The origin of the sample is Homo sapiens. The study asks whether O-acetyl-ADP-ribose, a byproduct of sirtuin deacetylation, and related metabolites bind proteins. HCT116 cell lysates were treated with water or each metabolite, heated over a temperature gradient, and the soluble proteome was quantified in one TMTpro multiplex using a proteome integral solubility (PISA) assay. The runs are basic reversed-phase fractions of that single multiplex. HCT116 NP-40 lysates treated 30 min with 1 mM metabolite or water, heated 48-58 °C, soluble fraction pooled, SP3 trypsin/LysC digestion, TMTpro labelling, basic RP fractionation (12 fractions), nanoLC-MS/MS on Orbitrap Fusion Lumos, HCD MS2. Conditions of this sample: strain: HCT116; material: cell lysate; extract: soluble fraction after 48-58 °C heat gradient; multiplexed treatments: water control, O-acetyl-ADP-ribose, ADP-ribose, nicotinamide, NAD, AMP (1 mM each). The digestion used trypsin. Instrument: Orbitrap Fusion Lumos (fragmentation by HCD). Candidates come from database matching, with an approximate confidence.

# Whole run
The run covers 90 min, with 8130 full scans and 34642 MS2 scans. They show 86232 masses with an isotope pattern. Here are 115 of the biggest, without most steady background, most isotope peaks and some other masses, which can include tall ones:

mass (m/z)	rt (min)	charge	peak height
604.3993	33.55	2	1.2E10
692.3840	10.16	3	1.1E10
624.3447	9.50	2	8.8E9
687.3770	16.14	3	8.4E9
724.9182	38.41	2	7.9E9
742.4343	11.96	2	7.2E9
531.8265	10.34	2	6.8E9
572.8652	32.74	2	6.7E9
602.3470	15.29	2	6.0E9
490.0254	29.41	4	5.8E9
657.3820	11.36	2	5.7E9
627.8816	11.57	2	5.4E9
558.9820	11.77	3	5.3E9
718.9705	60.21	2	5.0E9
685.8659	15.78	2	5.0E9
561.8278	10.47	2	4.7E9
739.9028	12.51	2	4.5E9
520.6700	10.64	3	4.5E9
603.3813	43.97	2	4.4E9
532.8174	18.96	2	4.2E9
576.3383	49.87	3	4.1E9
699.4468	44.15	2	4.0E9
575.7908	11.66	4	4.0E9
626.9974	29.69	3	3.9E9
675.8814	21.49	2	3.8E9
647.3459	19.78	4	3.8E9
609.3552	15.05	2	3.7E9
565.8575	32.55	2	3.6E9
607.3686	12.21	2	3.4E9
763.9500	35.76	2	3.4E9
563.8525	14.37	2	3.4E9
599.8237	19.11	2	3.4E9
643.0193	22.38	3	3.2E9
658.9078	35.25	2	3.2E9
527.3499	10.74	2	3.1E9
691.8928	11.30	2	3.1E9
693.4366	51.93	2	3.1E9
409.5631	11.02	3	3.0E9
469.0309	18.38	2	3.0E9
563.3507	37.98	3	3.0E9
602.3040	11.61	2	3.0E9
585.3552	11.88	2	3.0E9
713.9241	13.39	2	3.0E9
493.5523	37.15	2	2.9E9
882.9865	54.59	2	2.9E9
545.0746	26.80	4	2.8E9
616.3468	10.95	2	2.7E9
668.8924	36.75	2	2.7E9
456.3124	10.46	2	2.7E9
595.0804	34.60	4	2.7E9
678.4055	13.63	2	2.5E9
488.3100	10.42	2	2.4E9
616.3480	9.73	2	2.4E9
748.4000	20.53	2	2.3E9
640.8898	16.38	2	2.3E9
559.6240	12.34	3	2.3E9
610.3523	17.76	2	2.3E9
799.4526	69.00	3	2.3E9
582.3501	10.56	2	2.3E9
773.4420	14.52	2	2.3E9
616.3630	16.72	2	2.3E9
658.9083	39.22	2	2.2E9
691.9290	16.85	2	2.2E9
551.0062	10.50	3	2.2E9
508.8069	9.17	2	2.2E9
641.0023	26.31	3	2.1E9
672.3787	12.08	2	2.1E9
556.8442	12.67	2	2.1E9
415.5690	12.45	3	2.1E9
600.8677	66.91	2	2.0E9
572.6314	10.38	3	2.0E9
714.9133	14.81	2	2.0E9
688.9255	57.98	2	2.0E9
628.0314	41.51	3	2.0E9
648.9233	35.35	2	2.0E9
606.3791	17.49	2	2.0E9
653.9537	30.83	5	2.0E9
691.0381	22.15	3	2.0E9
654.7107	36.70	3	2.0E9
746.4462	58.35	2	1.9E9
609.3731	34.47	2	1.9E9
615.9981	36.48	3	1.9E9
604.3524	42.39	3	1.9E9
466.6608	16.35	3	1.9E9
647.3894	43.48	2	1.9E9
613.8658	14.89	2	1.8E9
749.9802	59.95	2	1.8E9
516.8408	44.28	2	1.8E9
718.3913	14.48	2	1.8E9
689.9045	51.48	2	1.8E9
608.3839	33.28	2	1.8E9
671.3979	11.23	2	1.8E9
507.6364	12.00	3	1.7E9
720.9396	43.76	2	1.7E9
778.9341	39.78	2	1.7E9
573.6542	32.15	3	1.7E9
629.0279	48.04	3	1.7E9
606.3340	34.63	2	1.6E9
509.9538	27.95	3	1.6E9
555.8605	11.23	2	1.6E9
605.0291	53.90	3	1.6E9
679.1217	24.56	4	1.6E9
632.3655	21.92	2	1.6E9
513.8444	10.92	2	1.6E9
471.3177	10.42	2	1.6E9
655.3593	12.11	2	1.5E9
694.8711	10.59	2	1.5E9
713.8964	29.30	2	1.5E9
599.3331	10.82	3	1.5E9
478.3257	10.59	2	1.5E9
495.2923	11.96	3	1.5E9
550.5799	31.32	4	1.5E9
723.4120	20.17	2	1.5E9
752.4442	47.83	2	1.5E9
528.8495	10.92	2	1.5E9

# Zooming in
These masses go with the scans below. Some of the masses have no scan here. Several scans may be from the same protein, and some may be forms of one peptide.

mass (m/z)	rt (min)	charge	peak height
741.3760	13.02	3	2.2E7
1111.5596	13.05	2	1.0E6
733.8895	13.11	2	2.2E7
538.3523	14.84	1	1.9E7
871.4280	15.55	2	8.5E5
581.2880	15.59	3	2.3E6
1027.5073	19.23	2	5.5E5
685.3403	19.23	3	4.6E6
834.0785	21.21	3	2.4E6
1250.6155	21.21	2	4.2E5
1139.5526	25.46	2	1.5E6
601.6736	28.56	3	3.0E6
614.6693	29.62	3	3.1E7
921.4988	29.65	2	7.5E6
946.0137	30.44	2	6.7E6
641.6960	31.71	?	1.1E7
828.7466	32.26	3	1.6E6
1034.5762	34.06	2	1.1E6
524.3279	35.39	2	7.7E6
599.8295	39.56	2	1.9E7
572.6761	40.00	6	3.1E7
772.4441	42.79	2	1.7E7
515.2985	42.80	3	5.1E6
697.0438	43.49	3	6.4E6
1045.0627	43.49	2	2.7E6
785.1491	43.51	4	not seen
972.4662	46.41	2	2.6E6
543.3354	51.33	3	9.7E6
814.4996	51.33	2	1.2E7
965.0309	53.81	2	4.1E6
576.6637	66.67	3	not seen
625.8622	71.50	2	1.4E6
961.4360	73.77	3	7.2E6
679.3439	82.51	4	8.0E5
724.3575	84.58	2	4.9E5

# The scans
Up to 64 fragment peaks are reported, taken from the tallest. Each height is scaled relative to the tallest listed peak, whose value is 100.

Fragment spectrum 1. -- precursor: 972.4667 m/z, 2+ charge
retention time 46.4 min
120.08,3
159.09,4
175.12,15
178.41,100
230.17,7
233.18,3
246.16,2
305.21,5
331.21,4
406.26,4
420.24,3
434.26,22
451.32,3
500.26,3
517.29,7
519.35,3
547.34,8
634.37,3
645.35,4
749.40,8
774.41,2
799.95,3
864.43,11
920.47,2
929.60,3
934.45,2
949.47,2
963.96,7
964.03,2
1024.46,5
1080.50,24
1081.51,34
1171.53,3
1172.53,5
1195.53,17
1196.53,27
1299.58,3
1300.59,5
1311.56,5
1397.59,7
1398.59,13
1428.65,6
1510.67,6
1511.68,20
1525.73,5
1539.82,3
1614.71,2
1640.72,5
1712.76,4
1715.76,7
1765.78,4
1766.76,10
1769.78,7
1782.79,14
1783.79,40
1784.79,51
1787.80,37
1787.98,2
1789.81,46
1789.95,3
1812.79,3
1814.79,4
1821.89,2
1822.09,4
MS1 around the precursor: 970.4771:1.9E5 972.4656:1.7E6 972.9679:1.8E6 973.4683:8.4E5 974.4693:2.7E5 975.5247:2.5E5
Explained peaks:
y1: 175.12
y3: 331.21
y4: 517.29
y5: 645.35
y7: 920.47
y8: 1080.50
y9: 1195.53
y11: 1397.59
y12: 1510.67
b1: 434.26
b2: 547.34
b3: 634.37
b4: 749.40
b5: 864.43
b6: 1024.46
b7: 1171.53
b8: 1299.58
y4-NH3: 500.26
a1: 406.26
a2: 519.35
p-NH3(2+): 963.96
imm(F): 120.08
imm(W): 159.09
intact tag: 305.21
b8 iso1: 1300.59
Proposed peptides: {"(tmtpro)-ELSDDC(cam)FQQWGVR": "near certain"}
From: Lysosomal Pro-X carboxypeptidase (PRCP, P42785)

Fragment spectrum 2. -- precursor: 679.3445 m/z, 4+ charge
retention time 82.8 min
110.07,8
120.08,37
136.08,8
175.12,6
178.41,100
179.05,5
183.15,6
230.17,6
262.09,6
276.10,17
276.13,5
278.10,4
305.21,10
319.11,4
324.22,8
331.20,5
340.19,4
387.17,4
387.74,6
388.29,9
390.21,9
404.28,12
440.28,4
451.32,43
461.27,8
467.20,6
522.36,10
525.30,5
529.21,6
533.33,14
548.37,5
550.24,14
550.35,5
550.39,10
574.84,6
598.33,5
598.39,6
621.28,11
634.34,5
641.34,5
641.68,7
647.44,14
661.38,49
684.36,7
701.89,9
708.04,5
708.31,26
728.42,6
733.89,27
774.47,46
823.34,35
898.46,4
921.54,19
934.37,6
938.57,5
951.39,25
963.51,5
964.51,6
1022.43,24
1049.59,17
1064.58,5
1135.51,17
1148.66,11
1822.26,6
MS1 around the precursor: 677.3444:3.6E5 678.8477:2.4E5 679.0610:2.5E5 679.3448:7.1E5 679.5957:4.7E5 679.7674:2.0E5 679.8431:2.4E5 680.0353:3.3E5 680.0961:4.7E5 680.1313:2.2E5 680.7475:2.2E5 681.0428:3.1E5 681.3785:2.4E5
Explained peaks:
y1: 175.12
y3: 390.21
y4: 550.24
y5: 621.28
y6: 708.31
y7: 823.34
y8: 951.39
y9: 1022.43
y10: 1135.51
b1: 404.28
b2: 533.33
b3: 661.38
b4: 774.47
b5: 921.54
b6: 1049.59
b7: 1148.66
y8-NH3: 934.37
y8-H2O(2+): 467.20
int. M(ox)N: 262.09
int. FQ: 276.13
int. M(ox)NG: 319.11
imm(F): 120.08
intact tag: 305.21
Proposed peptides: {"(tmtpro)-VEQLFQVM(ox)NGILAQDSAC(cam)SQR": "near certain"}
From: DNA-dependent protein kinase catalytic subunit (PRKDC, P78527)

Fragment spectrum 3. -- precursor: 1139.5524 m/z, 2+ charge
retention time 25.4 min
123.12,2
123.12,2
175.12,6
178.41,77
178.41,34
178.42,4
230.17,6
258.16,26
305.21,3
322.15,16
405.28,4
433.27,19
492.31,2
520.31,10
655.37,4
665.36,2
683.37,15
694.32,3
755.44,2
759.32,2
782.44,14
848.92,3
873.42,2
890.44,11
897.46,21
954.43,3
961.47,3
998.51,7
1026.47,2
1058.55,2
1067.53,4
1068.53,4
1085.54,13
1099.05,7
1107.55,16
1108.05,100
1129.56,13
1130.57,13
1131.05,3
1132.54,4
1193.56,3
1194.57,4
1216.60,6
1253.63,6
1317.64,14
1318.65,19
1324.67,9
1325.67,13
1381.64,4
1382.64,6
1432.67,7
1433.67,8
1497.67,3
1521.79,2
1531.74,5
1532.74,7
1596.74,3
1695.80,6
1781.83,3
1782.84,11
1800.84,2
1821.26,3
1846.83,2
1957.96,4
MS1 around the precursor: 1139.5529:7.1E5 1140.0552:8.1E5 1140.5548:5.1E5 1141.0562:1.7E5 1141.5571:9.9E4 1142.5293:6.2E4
Explained peaks:
y1: 175.12
y2: 322.15
y8: 954.43
y11: 1193.56
y13: 1381.64
b1: 433.27
b2: 520.31
b3: 683.37
b4: 782.44
b5: 897.46
b6: 998.51
b7: 1085.54
b9: 1253.63
b10: 1324.67
y2-CH4SO: 258.16
y6-CH4SO: 694.32
y8-CH4SO: 890.44
y9-CH4SO: 961.47
y11-CH4SO: 1129.56
y12-CH4SO: 1216.60
y13-CH4SO: 1317.64
y14-CH4SO: 1432.67
y15-CH4SO: 1531.74
y17-CH4SO: 1781.83
b3-H2O: 665.36
b7-H2O: 1067.53
a1: 405.28
a2: 492.31
a3: 655.37
p-CH4SO(2+): 1107.55
p-NH3(2+): 1131.05
intact tag: 305.21
b7-H2O iso1: 1068.53
y11-CH4SO iso1: 1130.57
y11 iso1: 1194.57
y13-CH4SO iso1: 1318.65
b10 iso1: 1325.67
y13 iso1: 1382.64
y14-CH4SO iso1: 1433.67
y15-CH4SO iso1: 1532.74
Proposed peptides: {"(tmtpro)-QSYVDTSPAAPVSYADM(ox)R": "near certain"}
From: Insulin receptor substrate 1 (IRS1, P35568)

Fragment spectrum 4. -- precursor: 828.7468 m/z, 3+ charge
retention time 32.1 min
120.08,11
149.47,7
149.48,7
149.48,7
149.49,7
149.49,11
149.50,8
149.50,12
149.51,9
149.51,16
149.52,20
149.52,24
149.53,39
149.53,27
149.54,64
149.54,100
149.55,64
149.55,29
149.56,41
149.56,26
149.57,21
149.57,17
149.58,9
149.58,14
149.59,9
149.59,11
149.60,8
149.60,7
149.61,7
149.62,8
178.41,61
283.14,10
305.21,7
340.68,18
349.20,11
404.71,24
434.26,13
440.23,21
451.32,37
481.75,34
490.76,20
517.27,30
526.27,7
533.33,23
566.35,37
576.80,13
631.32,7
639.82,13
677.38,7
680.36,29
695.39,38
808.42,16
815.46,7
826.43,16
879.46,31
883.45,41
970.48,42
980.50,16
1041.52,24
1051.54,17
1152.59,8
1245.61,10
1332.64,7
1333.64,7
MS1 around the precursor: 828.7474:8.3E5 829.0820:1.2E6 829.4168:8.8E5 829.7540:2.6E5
Explained peaks:
y1: 451.32
y2: 566.35
y3: 695.39
y4: 826.43
y5: 883.45
y6: 970.48
y7: 1041.52
y9: 1245.61
y10: 1332.64
b1: 434.26
b2: 533.33
b3: 680.36
b4: 808.42
b5: 879.46
b6: 980.50
b7: 1051.54
b8: 1152.59
y3-H2O: 677.38
y4-H2O(2+): 404.71
b5-CH4SO: 815.46
imm(F): 120.08
intact tag: 305.21
y10 iso1: 1333.64
Proposed peptides: {"(tmtpro)-EVM(ox)QATATSGFASGMEDK(tmtpro)": "near certain"}
From: WW domain-containing adapter protein with coiled-coil (WAC, Q9BTA9)

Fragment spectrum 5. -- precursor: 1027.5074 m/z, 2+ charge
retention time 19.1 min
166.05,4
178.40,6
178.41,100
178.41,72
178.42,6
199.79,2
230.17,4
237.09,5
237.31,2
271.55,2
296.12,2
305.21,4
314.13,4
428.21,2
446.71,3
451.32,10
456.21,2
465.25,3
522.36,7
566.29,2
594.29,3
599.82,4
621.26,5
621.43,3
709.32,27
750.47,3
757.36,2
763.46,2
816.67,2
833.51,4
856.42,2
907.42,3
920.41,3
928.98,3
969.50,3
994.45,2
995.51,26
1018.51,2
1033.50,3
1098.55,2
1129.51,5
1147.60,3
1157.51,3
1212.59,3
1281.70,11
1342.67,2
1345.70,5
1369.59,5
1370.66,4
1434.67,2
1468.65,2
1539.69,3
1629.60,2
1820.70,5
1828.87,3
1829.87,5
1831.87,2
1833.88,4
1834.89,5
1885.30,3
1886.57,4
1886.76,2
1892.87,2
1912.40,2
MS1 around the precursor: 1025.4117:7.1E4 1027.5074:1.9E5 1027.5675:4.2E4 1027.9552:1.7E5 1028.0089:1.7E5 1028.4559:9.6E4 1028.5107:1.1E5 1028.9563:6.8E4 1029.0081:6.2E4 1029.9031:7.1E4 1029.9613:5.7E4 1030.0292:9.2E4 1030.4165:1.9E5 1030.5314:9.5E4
Explained peaks:
y1: 451.32
y2: 522.36
y3: 621.43
y4: 750.47
y7: 1147.60
y9: 1345.70
b1: 465.25
b2: 594.29
b3: 709.32
b5: 907.42
b6: 994.45
b7: 1157.51
y5-CH4SO: 833.51
y9-CH4SO: 1281.70
b9-CH4SO: 1369.59
b10-CH4SO: 1468.65
b11-CH4SO: 1539.69
a2: 566.29
a7: 1129.51
p-CH4SO(2+): 995.51
p-H2O(2+): 1018.51
intact tag: 305.21
Proposed peptides: {"(tmtpro)-C(cam)EDPTSYM(ox)EVAK(tmtpro)": "near certain"}
From: Proton-coupled zinc antiporter SLC30A1 (SLC30A1, Q9Y6M5)

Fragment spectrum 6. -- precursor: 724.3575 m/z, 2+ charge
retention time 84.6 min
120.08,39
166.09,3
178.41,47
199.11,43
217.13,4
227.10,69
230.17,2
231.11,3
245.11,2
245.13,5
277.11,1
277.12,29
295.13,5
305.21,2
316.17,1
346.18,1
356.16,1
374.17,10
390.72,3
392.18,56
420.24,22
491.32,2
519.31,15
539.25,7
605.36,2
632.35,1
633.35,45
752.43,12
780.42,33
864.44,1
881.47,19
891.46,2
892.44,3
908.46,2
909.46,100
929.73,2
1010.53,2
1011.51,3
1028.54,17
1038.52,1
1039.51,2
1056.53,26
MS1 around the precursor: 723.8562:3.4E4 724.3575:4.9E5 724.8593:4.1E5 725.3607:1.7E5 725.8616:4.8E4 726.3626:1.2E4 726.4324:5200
Explained peaks:
y1: 166.09
y2: 295.13
y3: 392.18
y4: 539.25
b1: 420.24
b2: 519.31
b3: 633.35
b4: 780.42
b5: 909.46
b6: 1056.53
y2-H2O: 277.12
y3-H2O: 374.17
b5-H2O: 891.46
b5-NH3: 892.44
b6-H2O: 1038.52
b6-NH3: 1039.51
a2: 491.32
a3: 605.36
a4: 752.43
a5: 881.47
a6: 1028.54
int. PE-CO: 199.11
int. FP-CO: 217.13
int. PE: 227.10
int. FP: 245.13
imm(F): 120.08
intact tag: 305.21
Proposed peptides: {"(tmtpro)-DVNFEFPEF": "near certain"}
From: Small ribosomal subunit protein eS7 (RPS7, P62081)

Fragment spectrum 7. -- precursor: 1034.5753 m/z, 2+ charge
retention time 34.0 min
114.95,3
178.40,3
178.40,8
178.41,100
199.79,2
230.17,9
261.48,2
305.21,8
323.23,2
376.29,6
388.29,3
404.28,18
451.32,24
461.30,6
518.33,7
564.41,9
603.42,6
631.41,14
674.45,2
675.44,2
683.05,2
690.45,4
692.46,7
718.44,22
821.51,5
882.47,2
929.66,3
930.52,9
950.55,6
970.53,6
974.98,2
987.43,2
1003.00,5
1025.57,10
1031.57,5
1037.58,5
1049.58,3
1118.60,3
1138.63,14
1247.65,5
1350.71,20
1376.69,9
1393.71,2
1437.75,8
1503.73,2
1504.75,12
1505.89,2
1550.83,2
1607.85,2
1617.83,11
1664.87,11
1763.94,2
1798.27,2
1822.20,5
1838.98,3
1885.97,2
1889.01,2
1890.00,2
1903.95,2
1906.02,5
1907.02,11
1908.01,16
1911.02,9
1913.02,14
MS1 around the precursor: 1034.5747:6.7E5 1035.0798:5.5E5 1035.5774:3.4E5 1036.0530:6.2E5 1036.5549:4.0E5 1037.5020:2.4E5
Explained peaks:
y1: 451.32
y2: 564.41
y3: 692.46
y4: 821.51
y5: 950.55
y6: 1037.58
y7: 1138.63
y9: 1350.71
y10: 1437.75
y11: 1550.83
y12: 1607.85
y13: 1664.87
b1: 404.28
b2: 461.30
b3: 518.33
b4: 631.41
b5: 718.44
b7: 930.52
b8: 1031.57
b9: 1118.60
b10: 1247.65
b11: 1376.69
b12: 1504.75
b13: 1617.83
y3-H2O: 674.45
y3-NH3: 675.44
a1: 376.29
a4: 603.42
a5: 690.45
p-H2O(2+): 1025.57
intact tag: 305.21
Proposed peptides: {"(tmtpro)-VGGLSPDTSEEQIK(tmtpro)": "near certain"}
From: Heterogeneous nuclear ribonucleoprotein D-like (HNRNPDL, O14979)

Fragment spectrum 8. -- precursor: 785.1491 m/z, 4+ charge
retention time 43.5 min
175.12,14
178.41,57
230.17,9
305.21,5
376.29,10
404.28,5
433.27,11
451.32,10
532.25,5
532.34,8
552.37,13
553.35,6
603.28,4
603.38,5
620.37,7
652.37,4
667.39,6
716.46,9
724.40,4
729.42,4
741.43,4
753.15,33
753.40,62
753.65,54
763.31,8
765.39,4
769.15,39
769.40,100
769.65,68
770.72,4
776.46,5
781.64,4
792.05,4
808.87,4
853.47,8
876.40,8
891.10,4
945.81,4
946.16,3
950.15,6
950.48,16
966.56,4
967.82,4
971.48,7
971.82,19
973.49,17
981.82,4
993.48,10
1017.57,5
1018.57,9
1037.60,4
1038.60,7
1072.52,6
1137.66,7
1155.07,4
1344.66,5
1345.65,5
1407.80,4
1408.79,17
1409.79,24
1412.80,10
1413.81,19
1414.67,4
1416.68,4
Explained peaks: -
Proposed peptides: none found
Several fragments fit a peptide of similar m/z: (tmtpro)-QVALWDTK(tmtpro)/2 at m/z 784.97, with y1 451.32, b2 532.34, y2 552.37, b3 603.38, y3 667.39, b4 716.46, y4 853.47, y5 966.56, b6 1017.57, y6 1037.60

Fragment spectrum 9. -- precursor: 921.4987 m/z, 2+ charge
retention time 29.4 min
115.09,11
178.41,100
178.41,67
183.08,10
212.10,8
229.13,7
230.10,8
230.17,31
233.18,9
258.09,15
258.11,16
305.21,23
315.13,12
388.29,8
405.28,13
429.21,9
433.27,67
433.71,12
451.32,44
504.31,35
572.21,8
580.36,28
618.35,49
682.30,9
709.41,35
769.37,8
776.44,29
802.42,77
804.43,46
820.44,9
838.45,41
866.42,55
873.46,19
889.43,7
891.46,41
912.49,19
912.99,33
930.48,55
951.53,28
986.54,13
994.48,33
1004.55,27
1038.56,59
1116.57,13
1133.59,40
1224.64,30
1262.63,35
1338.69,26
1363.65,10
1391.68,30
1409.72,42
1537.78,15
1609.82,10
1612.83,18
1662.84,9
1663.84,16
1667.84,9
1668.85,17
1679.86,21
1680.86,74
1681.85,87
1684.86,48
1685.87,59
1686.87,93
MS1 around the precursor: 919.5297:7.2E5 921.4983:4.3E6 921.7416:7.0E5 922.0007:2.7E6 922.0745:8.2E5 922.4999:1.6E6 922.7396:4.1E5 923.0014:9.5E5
Explained peaks:
y1: 451.32
y2: 580.36
y3: 709.41
y4: 838.45
y5: 951.53
y6: 1038.56
y7: 1224.64
y8: 1338.69
y9: 1409.72
b1: 433.27
b2: 504.31
b3: 618.35
b4: 804.43
b5: 891.46
b6: 1004.55
b7: 1133.59
b8: 1262.63
b9: 1391.68
y4-H2O: 820.44
b5-H2O: 873.46
b6-H2O: 986.54
b7-NH3: 1116.57
a1: 405.28
a4: 776.44
p-H2O(2+): 912.49
p-NH3(2+): 912.99
intact tag: 305.21
Proposed peptides: {"(tmtpro)-QANWSLEEEK(tmtpro)": "near certain"}
From: Abscission/NoCut checkpoint regulator (ZFYVE19, Q96K21)

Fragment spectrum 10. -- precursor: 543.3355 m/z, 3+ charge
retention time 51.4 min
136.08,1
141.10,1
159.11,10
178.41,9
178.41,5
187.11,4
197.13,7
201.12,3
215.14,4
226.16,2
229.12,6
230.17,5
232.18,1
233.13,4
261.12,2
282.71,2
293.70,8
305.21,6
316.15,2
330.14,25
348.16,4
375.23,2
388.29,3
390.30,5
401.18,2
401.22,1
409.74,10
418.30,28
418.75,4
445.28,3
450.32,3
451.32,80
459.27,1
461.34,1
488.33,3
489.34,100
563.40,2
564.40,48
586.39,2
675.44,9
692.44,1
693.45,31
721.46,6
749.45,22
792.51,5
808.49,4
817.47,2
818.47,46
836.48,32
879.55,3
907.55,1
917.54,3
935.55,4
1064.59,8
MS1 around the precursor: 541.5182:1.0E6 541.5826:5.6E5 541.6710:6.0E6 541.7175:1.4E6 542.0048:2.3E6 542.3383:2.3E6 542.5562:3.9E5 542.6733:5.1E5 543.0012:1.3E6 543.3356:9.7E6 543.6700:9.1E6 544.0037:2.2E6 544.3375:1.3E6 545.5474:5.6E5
Explained peaks:
y1: 451.32
y1(2+): 226.16
y2: 564.40
y2(2+): 282.71
y3: 693.45
y4: 792.51
y5: 879.55
b1: 418.30
b2: 489.34
b3: 586.39
b4: 749.45
b5: 836.48
b6: 935.55
b7: 1064.59
y3-H2O: 675.44
b5-H2O: 818.47
b6-H2O: 917.54
a1: 390.30
a2: 461.34
a4: 721.46
a5: 808.49
a6: 907.55
int. SV-CO: 159.11
int. SV: 187.11
int. VE-CO: 201.12
int. VE: 229.12
int. PY-CO: 233.13
int. PY: 261.12
int. SVE: 316.15
int. PYS-H2O: 330.14
int. PYS: 348.16
imm(Y): 136.08
intact tag: 305.21
Proposed peptides: {"(tmtpro)-IAPYSVEIK(tmtpro)": "near certain"}
From: DNA-dependent protein kinase catalytic subunit (PRKDC, P78527)

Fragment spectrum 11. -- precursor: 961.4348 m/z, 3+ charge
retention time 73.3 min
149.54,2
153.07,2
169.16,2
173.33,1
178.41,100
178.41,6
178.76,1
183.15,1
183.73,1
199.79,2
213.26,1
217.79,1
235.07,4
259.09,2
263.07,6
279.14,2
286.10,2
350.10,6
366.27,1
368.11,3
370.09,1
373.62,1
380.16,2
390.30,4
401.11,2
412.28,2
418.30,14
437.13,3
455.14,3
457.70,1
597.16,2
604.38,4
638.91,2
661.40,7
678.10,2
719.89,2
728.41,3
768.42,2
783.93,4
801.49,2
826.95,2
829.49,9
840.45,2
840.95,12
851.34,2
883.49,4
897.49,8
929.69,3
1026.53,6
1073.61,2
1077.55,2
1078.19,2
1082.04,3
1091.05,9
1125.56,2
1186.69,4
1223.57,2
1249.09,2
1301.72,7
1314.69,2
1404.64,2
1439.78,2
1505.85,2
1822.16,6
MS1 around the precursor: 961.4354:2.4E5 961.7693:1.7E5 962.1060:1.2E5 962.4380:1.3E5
Explained peaks:
y3: 368.11
y4: 455.14
b1: 418.30
b2: 604.38
b3: 661.40
b5: 829.49
b7: 1073.61
b8: 1186.69
b9: 1301.72
b10(2+): 719.89
b11(2+): 783.93
b12(2+): 840.95
b13(2+): 897.49
b15(2+): 1026.53
b16(2+): 1091.05
y3-H2O: 350.10
y4-H2O: 437.13
b16-H2O(2+): 1082.04
b19-H2O(2+): 1249.09
a1: 390.30
a5: 801.49
Proposed peptides: {"(tmtpro)-IWGPAPFIDHQNIEEEC(cam)SSM(ox)DS": "near certain"}
From: WD repeat-containing protein 26 (WDR26, Q9H7D7)

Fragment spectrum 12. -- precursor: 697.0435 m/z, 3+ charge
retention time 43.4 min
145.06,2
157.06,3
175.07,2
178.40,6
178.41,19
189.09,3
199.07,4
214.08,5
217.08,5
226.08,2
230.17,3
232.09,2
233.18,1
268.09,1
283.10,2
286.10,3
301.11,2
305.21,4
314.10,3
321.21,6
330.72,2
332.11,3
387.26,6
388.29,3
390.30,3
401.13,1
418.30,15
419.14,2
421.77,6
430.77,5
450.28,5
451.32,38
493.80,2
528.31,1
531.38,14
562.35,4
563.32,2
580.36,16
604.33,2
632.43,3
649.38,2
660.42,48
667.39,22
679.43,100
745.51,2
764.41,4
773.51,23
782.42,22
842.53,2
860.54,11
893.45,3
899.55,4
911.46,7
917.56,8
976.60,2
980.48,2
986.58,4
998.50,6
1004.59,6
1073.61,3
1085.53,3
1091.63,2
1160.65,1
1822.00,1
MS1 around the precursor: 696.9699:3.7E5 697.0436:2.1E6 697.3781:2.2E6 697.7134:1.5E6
Explained peaks:
y1: 451.32
y2: 580.36
y3: 667.39
y4: 782.42
y5: 911.46
y6: 998.50
y7: 1085.53
b1: 418.30
b2: 531.38
b3: 660.42
b4: 773.51
b5: 860.54
b6: 917.56
b7: 1004.59
b8: 1091.63
y2-H2O: 562.35
y3-H2O: 649.38
y4-H2O: 764.41
y5-H2O: 893.45
y6-H2O: 980.48
b5-H2O: 842.53
b6-H2O: 899.55
b7-H2O: 986.58
b8-H2O: 1073.61
b9-H2O: 1160.65
a1: 390.30
a3: 632.43
a4: 745.51
a7: 976.60
int. SG: 145.06
int. SS-H2O: 157.06
int. SS: 175.07
int. SE-CO: 189.09
int. SE-H2O: 199.07
int. SGS-H2O: 214.08
int. SE: 217.08
int. SGS: 232.09
int. SED-H2O: 314.10
int. SED: 332.11
int. SSED: 419.14
intact tag: 305.21
Proposed peptides: {"(tmtpro)-ILELSGSSSEDSEK(tmtpro)": "near certain"}
From: DNA-dependent protein kinase catalytic subunit (PRKDC, P78527)

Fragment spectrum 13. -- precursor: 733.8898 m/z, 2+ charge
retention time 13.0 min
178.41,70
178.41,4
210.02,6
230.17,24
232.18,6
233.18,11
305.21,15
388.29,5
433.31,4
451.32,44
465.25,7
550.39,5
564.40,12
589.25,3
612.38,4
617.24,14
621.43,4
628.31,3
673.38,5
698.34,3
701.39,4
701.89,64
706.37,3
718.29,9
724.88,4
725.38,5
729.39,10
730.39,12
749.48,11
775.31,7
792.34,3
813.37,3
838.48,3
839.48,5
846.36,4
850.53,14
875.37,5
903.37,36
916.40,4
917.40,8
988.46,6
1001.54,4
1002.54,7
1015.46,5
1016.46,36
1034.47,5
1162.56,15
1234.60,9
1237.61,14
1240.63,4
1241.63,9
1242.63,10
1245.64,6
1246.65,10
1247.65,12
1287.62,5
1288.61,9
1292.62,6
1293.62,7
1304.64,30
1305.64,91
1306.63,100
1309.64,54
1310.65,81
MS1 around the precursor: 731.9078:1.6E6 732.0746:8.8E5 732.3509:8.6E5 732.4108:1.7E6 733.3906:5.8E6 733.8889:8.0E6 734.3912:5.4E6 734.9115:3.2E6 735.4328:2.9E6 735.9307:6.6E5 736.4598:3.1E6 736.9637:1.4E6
Explained peaks:
y1: 451.32
y2: 550.39
y3: 621.43
y5: 838.48
y6: 1001.54
b1: 465.25
b2: 628.31
b5: 916.40
b6: 1015.46
y1-H2O: 433.31
p-NH3(2+): 724.88
intact tag: 305.21
y5 iso1: 839.48
b5 iso1: 917.40
y6 iso1: 1002.54
Proposed peptides: {"(tmtpro)-C(cam)YGC(cam)AVK(tmtpro) as its M+1 isotope": "toss-up"}
From: Abscission/NoCut checkpoint regulator (ZFYVE19, Q96K21), if the peptide is right

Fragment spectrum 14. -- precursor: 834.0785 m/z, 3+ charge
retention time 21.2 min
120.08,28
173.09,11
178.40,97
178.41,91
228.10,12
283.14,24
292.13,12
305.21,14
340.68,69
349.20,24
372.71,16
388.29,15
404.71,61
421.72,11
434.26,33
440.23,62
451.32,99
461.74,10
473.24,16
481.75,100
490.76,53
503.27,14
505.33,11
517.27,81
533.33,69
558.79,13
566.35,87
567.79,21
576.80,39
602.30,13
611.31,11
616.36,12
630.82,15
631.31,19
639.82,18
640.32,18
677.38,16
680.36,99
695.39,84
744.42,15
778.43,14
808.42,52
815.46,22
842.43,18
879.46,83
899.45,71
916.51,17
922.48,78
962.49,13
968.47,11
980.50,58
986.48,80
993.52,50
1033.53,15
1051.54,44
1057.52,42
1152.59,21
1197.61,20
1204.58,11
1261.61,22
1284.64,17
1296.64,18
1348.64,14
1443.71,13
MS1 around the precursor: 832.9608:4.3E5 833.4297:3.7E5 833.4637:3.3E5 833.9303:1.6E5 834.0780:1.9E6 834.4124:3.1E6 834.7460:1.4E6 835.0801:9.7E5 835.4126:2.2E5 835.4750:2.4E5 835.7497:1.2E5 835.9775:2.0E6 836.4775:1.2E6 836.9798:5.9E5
Relative to scan 4, the neutral mass is about 16.00 Da heavier. Shared peaks include that scan's b4, b5, b6, b7, b8, y1, y2 and y3. Moved by the same mass: that scan's y4 to 842.43, y5 to 899.45, y6 to 986.48, y7 to 1057.52, y9 to 1261.61.
Explained peaks:
y1: 451.32
y2: 566.35
y3: 695.39
y4: 842.43
y4(2+): 421.72
y5: 899.45
y6: 986.48
y7: 1057.52
y8: 1204.58
y9: 1261.61
y10: 1348.64
b1: 434.26
b2: 533.33
b3: 680.36
b4: 808.42
b5: 879.46
b6: 980.50
b7: 1051.54
b8: 1152.59
b10: 1296.64
b11: 1443.71
y3-H2O: 677.38
y4-CH4SO: 778.43
y6-CH4SO: 922.48
y6-H2O: 968.47
y7-CH4SO: 993.52
y9-CH4SO: 1197.61
y10-CH4SO: 1284.64
b3-CH4SO: 616.36
b4-CH4SO: 744.42
b5-CH4SO: 815.46
b6-CH4SO: 916.51
b6-H2O: 962.49
b7-H2O: 1033.53
a2: 505.33
int. AT: 173.09
int. SGF: 292.13
imm(F): 120.08
intact tag: 305.21
Proposed peptides: {"(tmtpro)-EVM(ox)QATATSGFASGM(ox)EDK(tmtpro)": "near certain"}
From: WW domain-containing adapter protein with coiled-coil (WAC, Q9BTA9)

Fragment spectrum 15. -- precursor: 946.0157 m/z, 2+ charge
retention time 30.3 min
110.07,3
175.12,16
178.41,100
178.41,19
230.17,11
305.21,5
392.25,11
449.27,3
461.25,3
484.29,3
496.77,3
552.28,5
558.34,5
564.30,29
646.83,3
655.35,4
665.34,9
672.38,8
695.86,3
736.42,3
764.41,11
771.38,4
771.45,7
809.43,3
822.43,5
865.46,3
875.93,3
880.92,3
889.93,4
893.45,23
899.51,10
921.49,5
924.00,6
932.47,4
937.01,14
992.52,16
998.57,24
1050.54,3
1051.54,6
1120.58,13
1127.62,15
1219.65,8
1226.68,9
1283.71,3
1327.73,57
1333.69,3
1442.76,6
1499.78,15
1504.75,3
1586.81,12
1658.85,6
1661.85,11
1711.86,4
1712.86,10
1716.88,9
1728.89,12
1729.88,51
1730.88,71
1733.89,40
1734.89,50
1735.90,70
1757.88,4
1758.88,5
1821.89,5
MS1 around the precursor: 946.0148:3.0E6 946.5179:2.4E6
Explained peaks:
y1: 175.12
y5: 558.34
y6: 672.38
y7: 771.45
y8: 899.51
y9: 998.57
y10: 1127.62
y11: 1226.68
y12: 1327.73
y13: 1442.76
y14: 1499.78
b1: 392.25
b2: 449.27
b3: 564.30
b4: 665.34
b5: 764.41
b6: 893.45
b7: 992.52
b8: 1120.58
b9: 1219.65
b10: 1333.69
b12: 1504.75
y4-NH3: 484.29
y6-NH3: 655.35
a5: 736.42
a6: 865.46
p-H2O(2+): 937.01
intact tag: 305.21
Proposed peptides: {"(tmtpro)-SGDTVEVQVNGNLVR": "near certain"}
From: Proton-coupled zinc antiporter SLC30A1 (SLC30A1, Q9Y6M5)

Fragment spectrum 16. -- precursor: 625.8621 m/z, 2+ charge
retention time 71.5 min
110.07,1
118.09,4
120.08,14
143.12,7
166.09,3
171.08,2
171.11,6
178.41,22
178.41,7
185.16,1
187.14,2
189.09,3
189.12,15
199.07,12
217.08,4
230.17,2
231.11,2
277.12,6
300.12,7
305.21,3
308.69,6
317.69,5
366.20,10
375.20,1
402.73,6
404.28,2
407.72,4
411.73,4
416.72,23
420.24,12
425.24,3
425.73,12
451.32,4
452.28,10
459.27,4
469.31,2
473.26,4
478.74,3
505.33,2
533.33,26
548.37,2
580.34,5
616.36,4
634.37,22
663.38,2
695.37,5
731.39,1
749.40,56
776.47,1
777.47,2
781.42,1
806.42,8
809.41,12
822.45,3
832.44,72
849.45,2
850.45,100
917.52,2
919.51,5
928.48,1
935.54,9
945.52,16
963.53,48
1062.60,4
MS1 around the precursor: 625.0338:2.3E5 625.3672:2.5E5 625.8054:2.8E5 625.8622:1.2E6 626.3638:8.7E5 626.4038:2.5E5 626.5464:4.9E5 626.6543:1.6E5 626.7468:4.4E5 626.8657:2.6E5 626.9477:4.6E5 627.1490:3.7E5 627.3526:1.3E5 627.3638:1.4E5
Explained peaks:
y1: 118.09
y2: 189.12
b1: 420.24
b2: 533.33
b3: 634.37
b4: 749.40
b5: 850.45
b6: 963.53
b7: 1062.60
y2-H2O: 171.11
b3-H2O: 616.36
b4-H2O: 731.39
b5-H2O: 832.44
b6-H2O: 945.52
a2: 505.33
a5: 822.45
a6: 935.54
int. TD-CO: 189.09
int. TD-H2O: 199.07
int. TD: 217.08
intact tag: 305.21
Proposed peptides: {"(tmtpro)-DITDTLVAV": "near certain"}
From: Lysosomal Pro-X carboxypeptidase (PRCP, P42785)

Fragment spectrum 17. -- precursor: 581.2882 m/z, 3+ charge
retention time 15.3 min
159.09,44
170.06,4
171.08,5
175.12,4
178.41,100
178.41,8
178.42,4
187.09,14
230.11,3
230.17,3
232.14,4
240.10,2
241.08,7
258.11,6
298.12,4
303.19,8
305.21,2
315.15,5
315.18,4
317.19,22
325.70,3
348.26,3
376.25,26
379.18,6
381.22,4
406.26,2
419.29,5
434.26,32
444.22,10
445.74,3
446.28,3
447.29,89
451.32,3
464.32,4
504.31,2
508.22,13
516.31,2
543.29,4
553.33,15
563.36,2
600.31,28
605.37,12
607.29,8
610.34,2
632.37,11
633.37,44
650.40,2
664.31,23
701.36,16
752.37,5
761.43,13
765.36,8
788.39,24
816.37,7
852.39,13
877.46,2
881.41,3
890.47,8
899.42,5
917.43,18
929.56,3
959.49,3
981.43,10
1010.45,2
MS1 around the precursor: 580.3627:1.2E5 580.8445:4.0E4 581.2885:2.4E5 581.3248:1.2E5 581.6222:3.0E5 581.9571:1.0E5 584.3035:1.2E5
Explained peaks:
y1: 175.12
y2: 232.14
y3: 379.18
y4: 508.22
y5: 607.29
y6: 664.31
y7: 765.36
y8: 852.39
y9: 981.43
b1: 376.25
b2: 447.29
b3: 633.37
b4: 761.43
b5: 890.47
y3-CH4SO: 315.18
y4-CH4SO: 444.22
y5-CH4SO: 543.29
y6-CH4SO: 600.31
y7-CH4SO: 701.36
y8-CH4SO: 788.39
y9-CH4SO: 917.43
b6-H2O: 959.49
a1: 348.26
a2: 419.29
a3: 605.37
int. QE-CO: 230.11
int. QE-H2O: 240.10
int. QE: 258.11
int. WQ: 315.15
imm(W): 159.09
intact tag: 305.21
Proposed peptides: {"(tmtpro)-AAWQESTGVEM(ox)GR": "near certain"}
From: Insulin receptor substrate 1 (IRS1, P35568)

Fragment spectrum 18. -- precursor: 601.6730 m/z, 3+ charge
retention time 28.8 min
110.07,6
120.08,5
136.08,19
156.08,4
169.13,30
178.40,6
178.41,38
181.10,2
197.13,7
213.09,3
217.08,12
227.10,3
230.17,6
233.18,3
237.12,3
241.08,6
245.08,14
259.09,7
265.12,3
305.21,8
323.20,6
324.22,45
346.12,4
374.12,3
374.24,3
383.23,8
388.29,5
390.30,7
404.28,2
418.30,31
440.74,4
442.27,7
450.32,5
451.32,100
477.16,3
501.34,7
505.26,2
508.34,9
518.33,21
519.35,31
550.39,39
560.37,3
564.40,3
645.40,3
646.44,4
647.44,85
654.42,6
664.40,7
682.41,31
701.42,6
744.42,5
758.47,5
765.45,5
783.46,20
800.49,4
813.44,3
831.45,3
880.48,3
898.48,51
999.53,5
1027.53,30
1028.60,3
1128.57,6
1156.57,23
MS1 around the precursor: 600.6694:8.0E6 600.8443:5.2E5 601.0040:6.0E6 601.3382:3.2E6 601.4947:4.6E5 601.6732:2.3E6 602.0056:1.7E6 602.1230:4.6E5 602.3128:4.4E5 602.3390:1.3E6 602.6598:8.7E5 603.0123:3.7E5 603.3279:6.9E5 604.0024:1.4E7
Explained peaks:
y1: 451.32
y2: 550.39
y3: 647.44
y3(2+): 324.22
b1: 418.30
b2: 519.35
b3: 682.41
b4: 783.46
b5: 898.48
b6: 1027.53
b7: 1156.57
y4-H2O: 758.47
b2-H2O: 501.34
b3-H2O: 664.40
b4-H2O: 765.45
b5-H2O: 880.48
a1: 390.30
a3: 654.42
a6: 999.53
a7: 1128.57
int. PV-CO: 169.13
int. PV: 197.13
int. TD: 217.08
int. EP: 227.10
int. TY-CO: 237.12
int. EE-H2O: 241.08
int. DE: 245.08
int. EE: 259.09
int. TY: 265.12
int. TDE: 346.12
int. DEE: 374.12
imm(Y): 136.08
intact tag: 305.21
Proposed peptides: {"(tmtpro)-ITYTDEEPVK(tmtpro)": "near certain"}
From: Heterogeneous nuclear ribonucleoprotein D-like (HNRNPDL, O14979)

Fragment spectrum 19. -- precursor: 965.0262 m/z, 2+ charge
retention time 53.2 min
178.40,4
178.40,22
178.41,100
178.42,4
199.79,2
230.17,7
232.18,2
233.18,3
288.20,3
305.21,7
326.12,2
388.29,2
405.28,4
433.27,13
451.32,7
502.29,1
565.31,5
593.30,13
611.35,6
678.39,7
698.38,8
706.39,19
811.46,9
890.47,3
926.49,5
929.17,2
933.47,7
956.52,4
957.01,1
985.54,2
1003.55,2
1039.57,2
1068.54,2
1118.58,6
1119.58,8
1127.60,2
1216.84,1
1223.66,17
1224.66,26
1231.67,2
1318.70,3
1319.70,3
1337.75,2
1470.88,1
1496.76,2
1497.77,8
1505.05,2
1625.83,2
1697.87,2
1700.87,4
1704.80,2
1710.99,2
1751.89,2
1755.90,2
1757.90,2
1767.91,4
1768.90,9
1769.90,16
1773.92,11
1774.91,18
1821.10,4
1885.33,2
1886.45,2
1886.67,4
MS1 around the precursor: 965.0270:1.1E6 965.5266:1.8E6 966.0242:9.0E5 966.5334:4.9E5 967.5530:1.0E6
Explained peaks:
y1: 451.32
y2: 611.35
y3: 698.38
y4: 811.46
y5: 926.49
y6: 1039.57
y8: 1223.66
b1: 433.27
b2: 593.30
b3: 706.39
b5: 890.47
b6: 1003.55
b7: 1118.58
b8: 1231.67
b9: 1318.70
b6-H2O: 985.54
a1: 405.28
a2: 565.31
a3: 678.39
intact tag: 305.21
b7 iso1: 1119.58
b9 iso1: 1319.70
Proposed peptides: {"(tmtpro)-QC(cam)LPSLDLSC(cam)K(tmtpro)": "near certain"}
From: DNA-dependent protein kinase catalytic subunit (PRKDC, P78527)

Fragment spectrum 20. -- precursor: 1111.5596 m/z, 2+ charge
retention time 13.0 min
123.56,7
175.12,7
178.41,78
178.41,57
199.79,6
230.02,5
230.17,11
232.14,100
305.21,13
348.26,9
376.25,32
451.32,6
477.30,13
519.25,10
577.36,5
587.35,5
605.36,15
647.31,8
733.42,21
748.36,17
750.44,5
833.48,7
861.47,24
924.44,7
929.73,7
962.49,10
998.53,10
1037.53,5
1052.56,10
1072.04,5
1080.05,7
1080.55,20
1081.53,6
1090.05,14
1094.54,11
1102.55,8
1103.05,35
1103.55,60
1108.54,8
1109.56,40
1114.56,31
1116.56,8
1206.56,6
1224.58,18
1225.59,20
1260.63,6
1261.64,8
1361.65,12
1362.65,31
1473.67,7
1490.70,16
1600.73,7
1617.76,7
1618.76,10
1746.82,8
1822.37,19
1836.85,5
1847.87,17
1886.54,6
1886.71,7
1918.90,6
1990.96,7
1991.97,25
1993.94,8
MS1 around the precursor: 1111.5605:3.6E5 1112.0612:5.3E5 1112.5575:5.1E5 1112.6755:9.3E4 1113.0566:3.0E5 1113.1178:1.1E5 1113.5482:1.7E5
Explained peaks:
y1: 175.12
y2: 232.14
y5: 519.25
y6: 647.31
y7: 748.36
y9: 962.49
y10: 1109.56
y11: 1224.58
y12: 1361.65
y14: 1617.76
b1: 376.25
b2: 477.30
b3: 605.36
b4: 733.42
b5: 861.47
b6: 998.53
b8: 1260.63
b15: 1990.96
y11-H2O: 1206.56
y14-NH3: 1600.73
b3-H2O: 587.35
a1: 348.26
a3: 577.36
a5: 833.48
p-H2O(2+): 1102.55
p-NH3(2+): 1103.05
intact tag: 305.21
p-NH3(2+) iso1: 1103.55
y11 iso1: 1225.59
b8 iso1: 1261.64
y14 iso1: 1618.76
Proposed peptides: {"(tmtpro)-ATQQQHDFTLTQTADGR": "near certain"}
From: DNA-dependent protein kinase catalytic subunit (PRKDC, P78527)

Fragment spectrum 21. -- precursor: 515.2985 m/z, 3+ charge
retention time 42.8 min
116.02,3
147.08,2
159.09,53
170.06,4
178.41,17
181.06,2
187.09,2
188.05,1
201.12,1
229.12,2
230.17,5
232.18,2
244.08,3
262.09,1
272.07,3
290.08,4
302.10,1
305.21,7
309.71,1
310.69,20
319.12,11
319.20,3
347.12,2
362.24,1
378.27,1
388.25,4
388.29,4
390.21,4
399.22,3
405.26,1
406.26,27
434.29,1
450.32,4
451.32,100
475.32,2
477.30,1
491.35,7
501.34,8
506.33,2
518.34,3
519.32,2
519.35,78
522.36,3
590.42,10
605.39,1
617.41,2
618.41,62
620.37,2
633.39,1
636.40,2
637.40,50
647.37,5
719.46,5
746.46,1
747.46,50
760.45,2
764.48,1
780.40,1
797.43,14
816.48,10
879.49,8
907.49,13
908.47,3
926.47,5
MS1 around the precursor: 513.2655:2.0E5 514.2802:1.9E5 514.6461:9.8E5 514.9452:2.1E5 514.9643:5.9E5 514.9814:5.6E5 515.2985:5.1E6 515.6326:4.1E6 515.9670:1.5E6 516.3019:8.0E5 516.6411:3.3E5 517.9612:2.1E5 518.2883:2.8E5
Explained peaks:
y1: 451.32
y2: 637.40
y2(2+): 319.20
y3: 797.43
y3(2+): 399.22
y4: 926.47
b1: 406.26
b2: 519.35
b3: 618.41
b4: 747.46
b5: 907.49
y1-NH3: 434.29
y2-NH3: 620.37
y2-NH3(2+): 310.69
y3-NH3: 780.40
y4-H2O: 908.47
b2-H2O: 501.34
a1: 378.27
a2: 491.35
a3: 590.42
a4: 719.46
a5: 879.49
int. VE-CO: 201.12
int. VE: 229.12
int. EC(cam)-CO: 262.09
int. EC(cam)-H2O: 272.07
int. EC(cam): 290.08
int. C(cam)W-CO: 319.12
int. C(cam)W: 347.12
imm(W): 159.09
intact tag: 305.21
Proposed peptides: {"(tmtpro)-TLVEC(cam)WK(tmtpro)": "near certain"}
From: DNA-dependent protein kinase catalytic subunit (PRKDC, P78527)

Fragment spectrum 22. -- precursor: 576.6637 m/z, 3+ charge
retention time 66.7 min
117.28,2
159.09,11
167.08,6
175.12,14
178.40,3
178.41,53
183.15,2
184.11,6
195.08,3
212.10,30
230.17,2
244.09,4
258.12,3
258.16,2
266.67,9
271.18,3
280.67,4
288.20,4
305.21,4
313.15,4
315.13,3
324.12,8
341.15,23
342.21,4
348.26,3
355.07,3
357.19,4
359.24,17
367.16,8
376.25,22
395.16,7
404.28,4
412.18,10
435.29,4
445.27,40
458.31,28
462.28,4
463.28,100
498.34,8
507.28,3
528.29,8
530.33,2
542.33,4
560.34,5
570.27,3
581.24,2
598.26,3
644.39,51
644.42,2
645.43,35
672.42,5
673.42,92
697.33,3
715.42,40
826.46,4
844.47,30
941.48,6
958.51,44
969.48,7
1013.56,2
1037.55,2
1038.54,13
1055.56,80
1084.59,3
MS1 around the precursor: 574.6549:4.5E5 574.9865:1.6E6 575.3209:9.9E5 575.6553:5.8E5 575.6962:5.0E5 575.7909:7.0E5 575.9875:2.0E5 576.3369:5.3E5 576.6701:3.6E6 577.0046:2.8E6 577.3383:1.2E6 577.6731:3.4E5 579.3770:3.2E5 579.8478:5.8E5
Explained peaks:
y1: 175.12
y2: 288.20
y3: 359.24
y4: 458.31
y5: 644.39
y6: 715.42
y7: 844.47
y8: 958.51
y9: 1055.56
y9(2+): 528.29
b1: 376.25
b2: 463.28
b3: 560.34
b4: 673.42
b7: 1013.56
b8: 1084.59
y2-NH3: 271.18
y3-NH3: 342.21
y7-H2O: 826.46
y8-NH3: 941.48
y9-H2O: 1037.55
y9-NH3: 1038.54
b2-H2O: 445.27
b3-H2O: 542.33
a1: 348.26
a2: 435.29
a4: 645.43
int. PN-CO: 184.11
int. PN: 212.10
int. NE: 244.09
int. AW: 258.12
int. NEA: 315.13
int. PNE: 341.15
int. AWV: 357.19
int. PNEA: 412.18
int. PNEAW: 598.26
int. PNEAWV: 697.33
imm(W): 159.09
intact tag: 305.21
Proposed peptides: {"(tmtpro)-ASPLPNEAWVALR": "near certain"}
From: F-box/LRR-repeat protein 8 (FBXL8, Q96CD0)

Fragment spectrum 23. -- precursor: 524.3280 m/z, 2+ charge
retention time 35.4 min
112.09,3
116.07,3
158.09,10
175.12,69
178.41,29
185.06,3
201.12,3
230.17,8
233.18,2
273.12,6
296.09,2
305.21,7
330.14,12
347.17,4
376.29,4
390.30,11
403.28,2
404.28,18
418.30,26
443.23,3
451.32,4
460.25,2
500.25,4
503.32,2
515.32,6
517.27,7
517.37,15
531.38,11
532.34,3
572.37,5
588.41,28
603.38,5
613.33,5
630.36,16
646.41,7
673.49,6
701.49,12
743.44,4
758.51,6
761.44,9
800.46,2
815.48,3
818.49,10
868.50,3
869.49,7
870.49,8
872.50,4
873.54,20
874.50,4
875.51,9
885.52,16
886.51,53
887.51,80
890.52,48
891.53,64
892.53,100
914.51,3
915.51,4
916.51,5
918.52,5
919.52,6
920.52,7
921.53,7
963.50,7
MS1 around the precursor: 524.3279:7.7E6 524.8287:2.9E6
Explained peaks:
y1: 175.12
y3: 347.17
y4: 460.25
y5: 517.27
y6: 630.36
b1: 418.30
b2: 531.38
b3: 588.41
b4: 701.49
b5: 758.51
b6: 873.54
y1-NH3: 158.09
y2-NH3: 273.12
y3-NH3: 330.14
y4-NH3: 443.23
y5-NH3: 500.25
y6-NH3: 613.33
a1: 390.30
a4: 673.49
p-H2O(2+): 515.32
imm(R-NH3): 112.09
intact tag: 305.21
Proposed peptides: {"(tmtpro)-ILGIGDR": "toss-up", "(tmtpro)-ILGLGDR": "long shot"}
The sequence fits with Ile and with Leu.
From: DNA-dependent protein kinase catalytic subunit (PRKDC, P78527) (or a close relative)

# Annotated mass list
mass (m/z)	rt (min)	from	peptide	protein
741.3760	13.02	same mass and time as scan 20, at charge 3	(tmtpro)-ATQQQHDFTLTQTADGR	PRKDC
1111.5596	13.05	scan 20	(tmtpro)-ATQQQHDFTLTQTADGR	PRKDC
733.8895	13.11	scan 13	(tmtpro)-C(cam)YGC(cam)AVK(tmtpro) as its M+1 isotope (uncertain)	ZFYVE19, if the peptide is right
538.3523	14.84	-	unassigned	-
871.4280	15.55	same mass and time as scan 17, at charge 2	(tmtpro)-AAWQESTGVEM(ox)GR	IRS1
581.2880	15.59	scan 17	(tmtpro)-AAWQESTGVEM(ox)GR	IRS1
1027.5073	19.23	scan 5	(tmtpro)-C(cam)EDPTSYM(ox)EVAK(tmtpro)	SLC30A1
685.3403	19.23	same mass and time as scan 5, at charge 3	(tmtpro)-C(cam)EDPTSYM(ox)EVAK(tmtpro)	SLC30A1
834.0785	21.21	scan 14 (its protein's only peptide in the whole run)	(tmtpro)-EVM(ox)QATATSGFASGM(ox)EDK(tmtpro)	WAC (rests on one peptide)
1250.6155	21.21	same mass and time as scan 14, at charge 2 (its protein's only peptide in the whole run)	(tmtpro)-EVM(ox)QATATSGFASGM(ox)EDK(tmtpro)	WAC (rests on one peptide)
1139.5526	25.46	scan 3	(tmtpro)-QSYVDTSPAAPVSYADM(ox)R	IRS1
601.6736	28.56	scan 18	(tmtpro)-ITYTDEEPVK(tmtpro)	HNRNPDL
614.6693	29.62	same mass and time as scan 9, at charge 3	(tmtpro)-QANWSLEEEK(tmtpro)	ZFYVE19
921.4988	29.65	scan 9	(tmtpro)-QANWSLEEEK(tmtpro)	ZFYVE19
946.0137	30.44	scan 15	(tmtpro)-SGDTVEVQVNGNLVR	SLC30A1
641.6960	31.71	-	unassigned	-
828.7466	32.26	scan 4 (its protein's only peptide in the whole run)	(tmtpro)-EVM(ox)QATATSGFASGMEDK(tmtpro)	WAC (rests on one peptide)
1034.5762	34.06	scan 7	(tmtpro)-VGGLSPDTSEEQIK(tmtpro)	HNRNPDL
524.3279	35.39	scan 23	(tmtpro)-ILGIGDR (I or L uncertain)	PRKDC (or a close relative)
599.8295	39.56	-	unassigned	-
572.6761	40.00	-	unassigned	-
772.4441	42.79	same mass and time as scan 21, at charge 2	(tmtpro)-TLVEC(cam)WK(tmtpro)	PRKDC
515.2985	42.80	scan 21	(tmtpro)-TLVEC(cam)WK(tmtpro)	PRKDC
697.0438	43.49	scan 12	(tmtpro)-ILELSGSSSEDSEK(tmtpro)	PRKDC
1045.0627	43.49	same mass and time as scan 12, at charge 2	(tmtpro)-ILELSGSSSEDSEK(tmtpro)	PRKDC
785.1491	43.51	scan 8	unassigned	-
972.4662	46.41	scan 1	(tmtpro)-ELSDDC(cam)FQQWGVR	PRCP
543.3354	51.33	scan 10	(tmtpro)-IAPYSVEIK(tmtpro)	PRKDC
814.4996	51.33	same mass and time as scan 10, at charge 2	(tmtpro)-IAPYSVEIK(tmtpro)	PRKDC
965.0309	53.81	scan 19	(tmtpro)-QC(cam)LPSLDLSC(cam)K(tmtpro)	PRKDC
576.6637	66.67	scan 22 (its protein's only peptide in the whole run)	(tmtpro)-ASPLPNEAWVALR	FBXL8 (rests on one peptide)
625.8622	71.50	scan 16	(tmtpro)-DITDTLVAV	PRCP
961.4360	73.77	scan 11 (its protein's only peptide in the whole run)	(tmtpro)-IWGPAPFIDHQNIEEEC(cam)SSM(ox)DS	WDR26 (rests on one peptide)
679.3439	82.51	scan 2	(tmtpro)-VEQLFQVM(ox)NGILAQDSAC(cam)SQR	PRKDC
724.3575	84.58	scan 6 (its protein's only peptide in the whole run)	(tmtpro)-DVNFEFPEF	RPS7 (rests on one peptide)

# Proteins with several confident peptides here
- Scans 1 and 16: 2 peptides of Lysosomal Pro-X carboxypeptidase (PRCP, P42785). These scans cover residues 389-401 and 440-448 of its 496 residues.
- Scans 2, 10, 12, 19, 20, 21 and 23: 7 peptides of DNA-dependent protein kinase catalytic subunit (PRKDC, P78527). These scans cover residues 100-108, 1498-1508, 2240-2246, 2637-2653, 3359-3372, 3764-3784 and 3917-3923 of its 4128 residues. 1 of the peptides could also come from a close relative.
- Scans 3 and 17: 2 peptides of Insulin receptor substrate 1 (IRS1, P35568). These scans cover residues 952-964 and 999-1016 of its 1242 residues.
- Scans 5 and 15: 2 peptides of Proton-coupled zinc antiporter SLC30A1 (SLC30A1, Q9Y6M5). These scans cover residues 214-228 and 390-401 of its 507 residues.
- Scans 7 and 18: 2 peptides of Heterogeneous nuclear ribonucleoprotein D-like (HNRNPDL, O14979). These scans cover residues 237-250 and 279-288 of its 420 residues.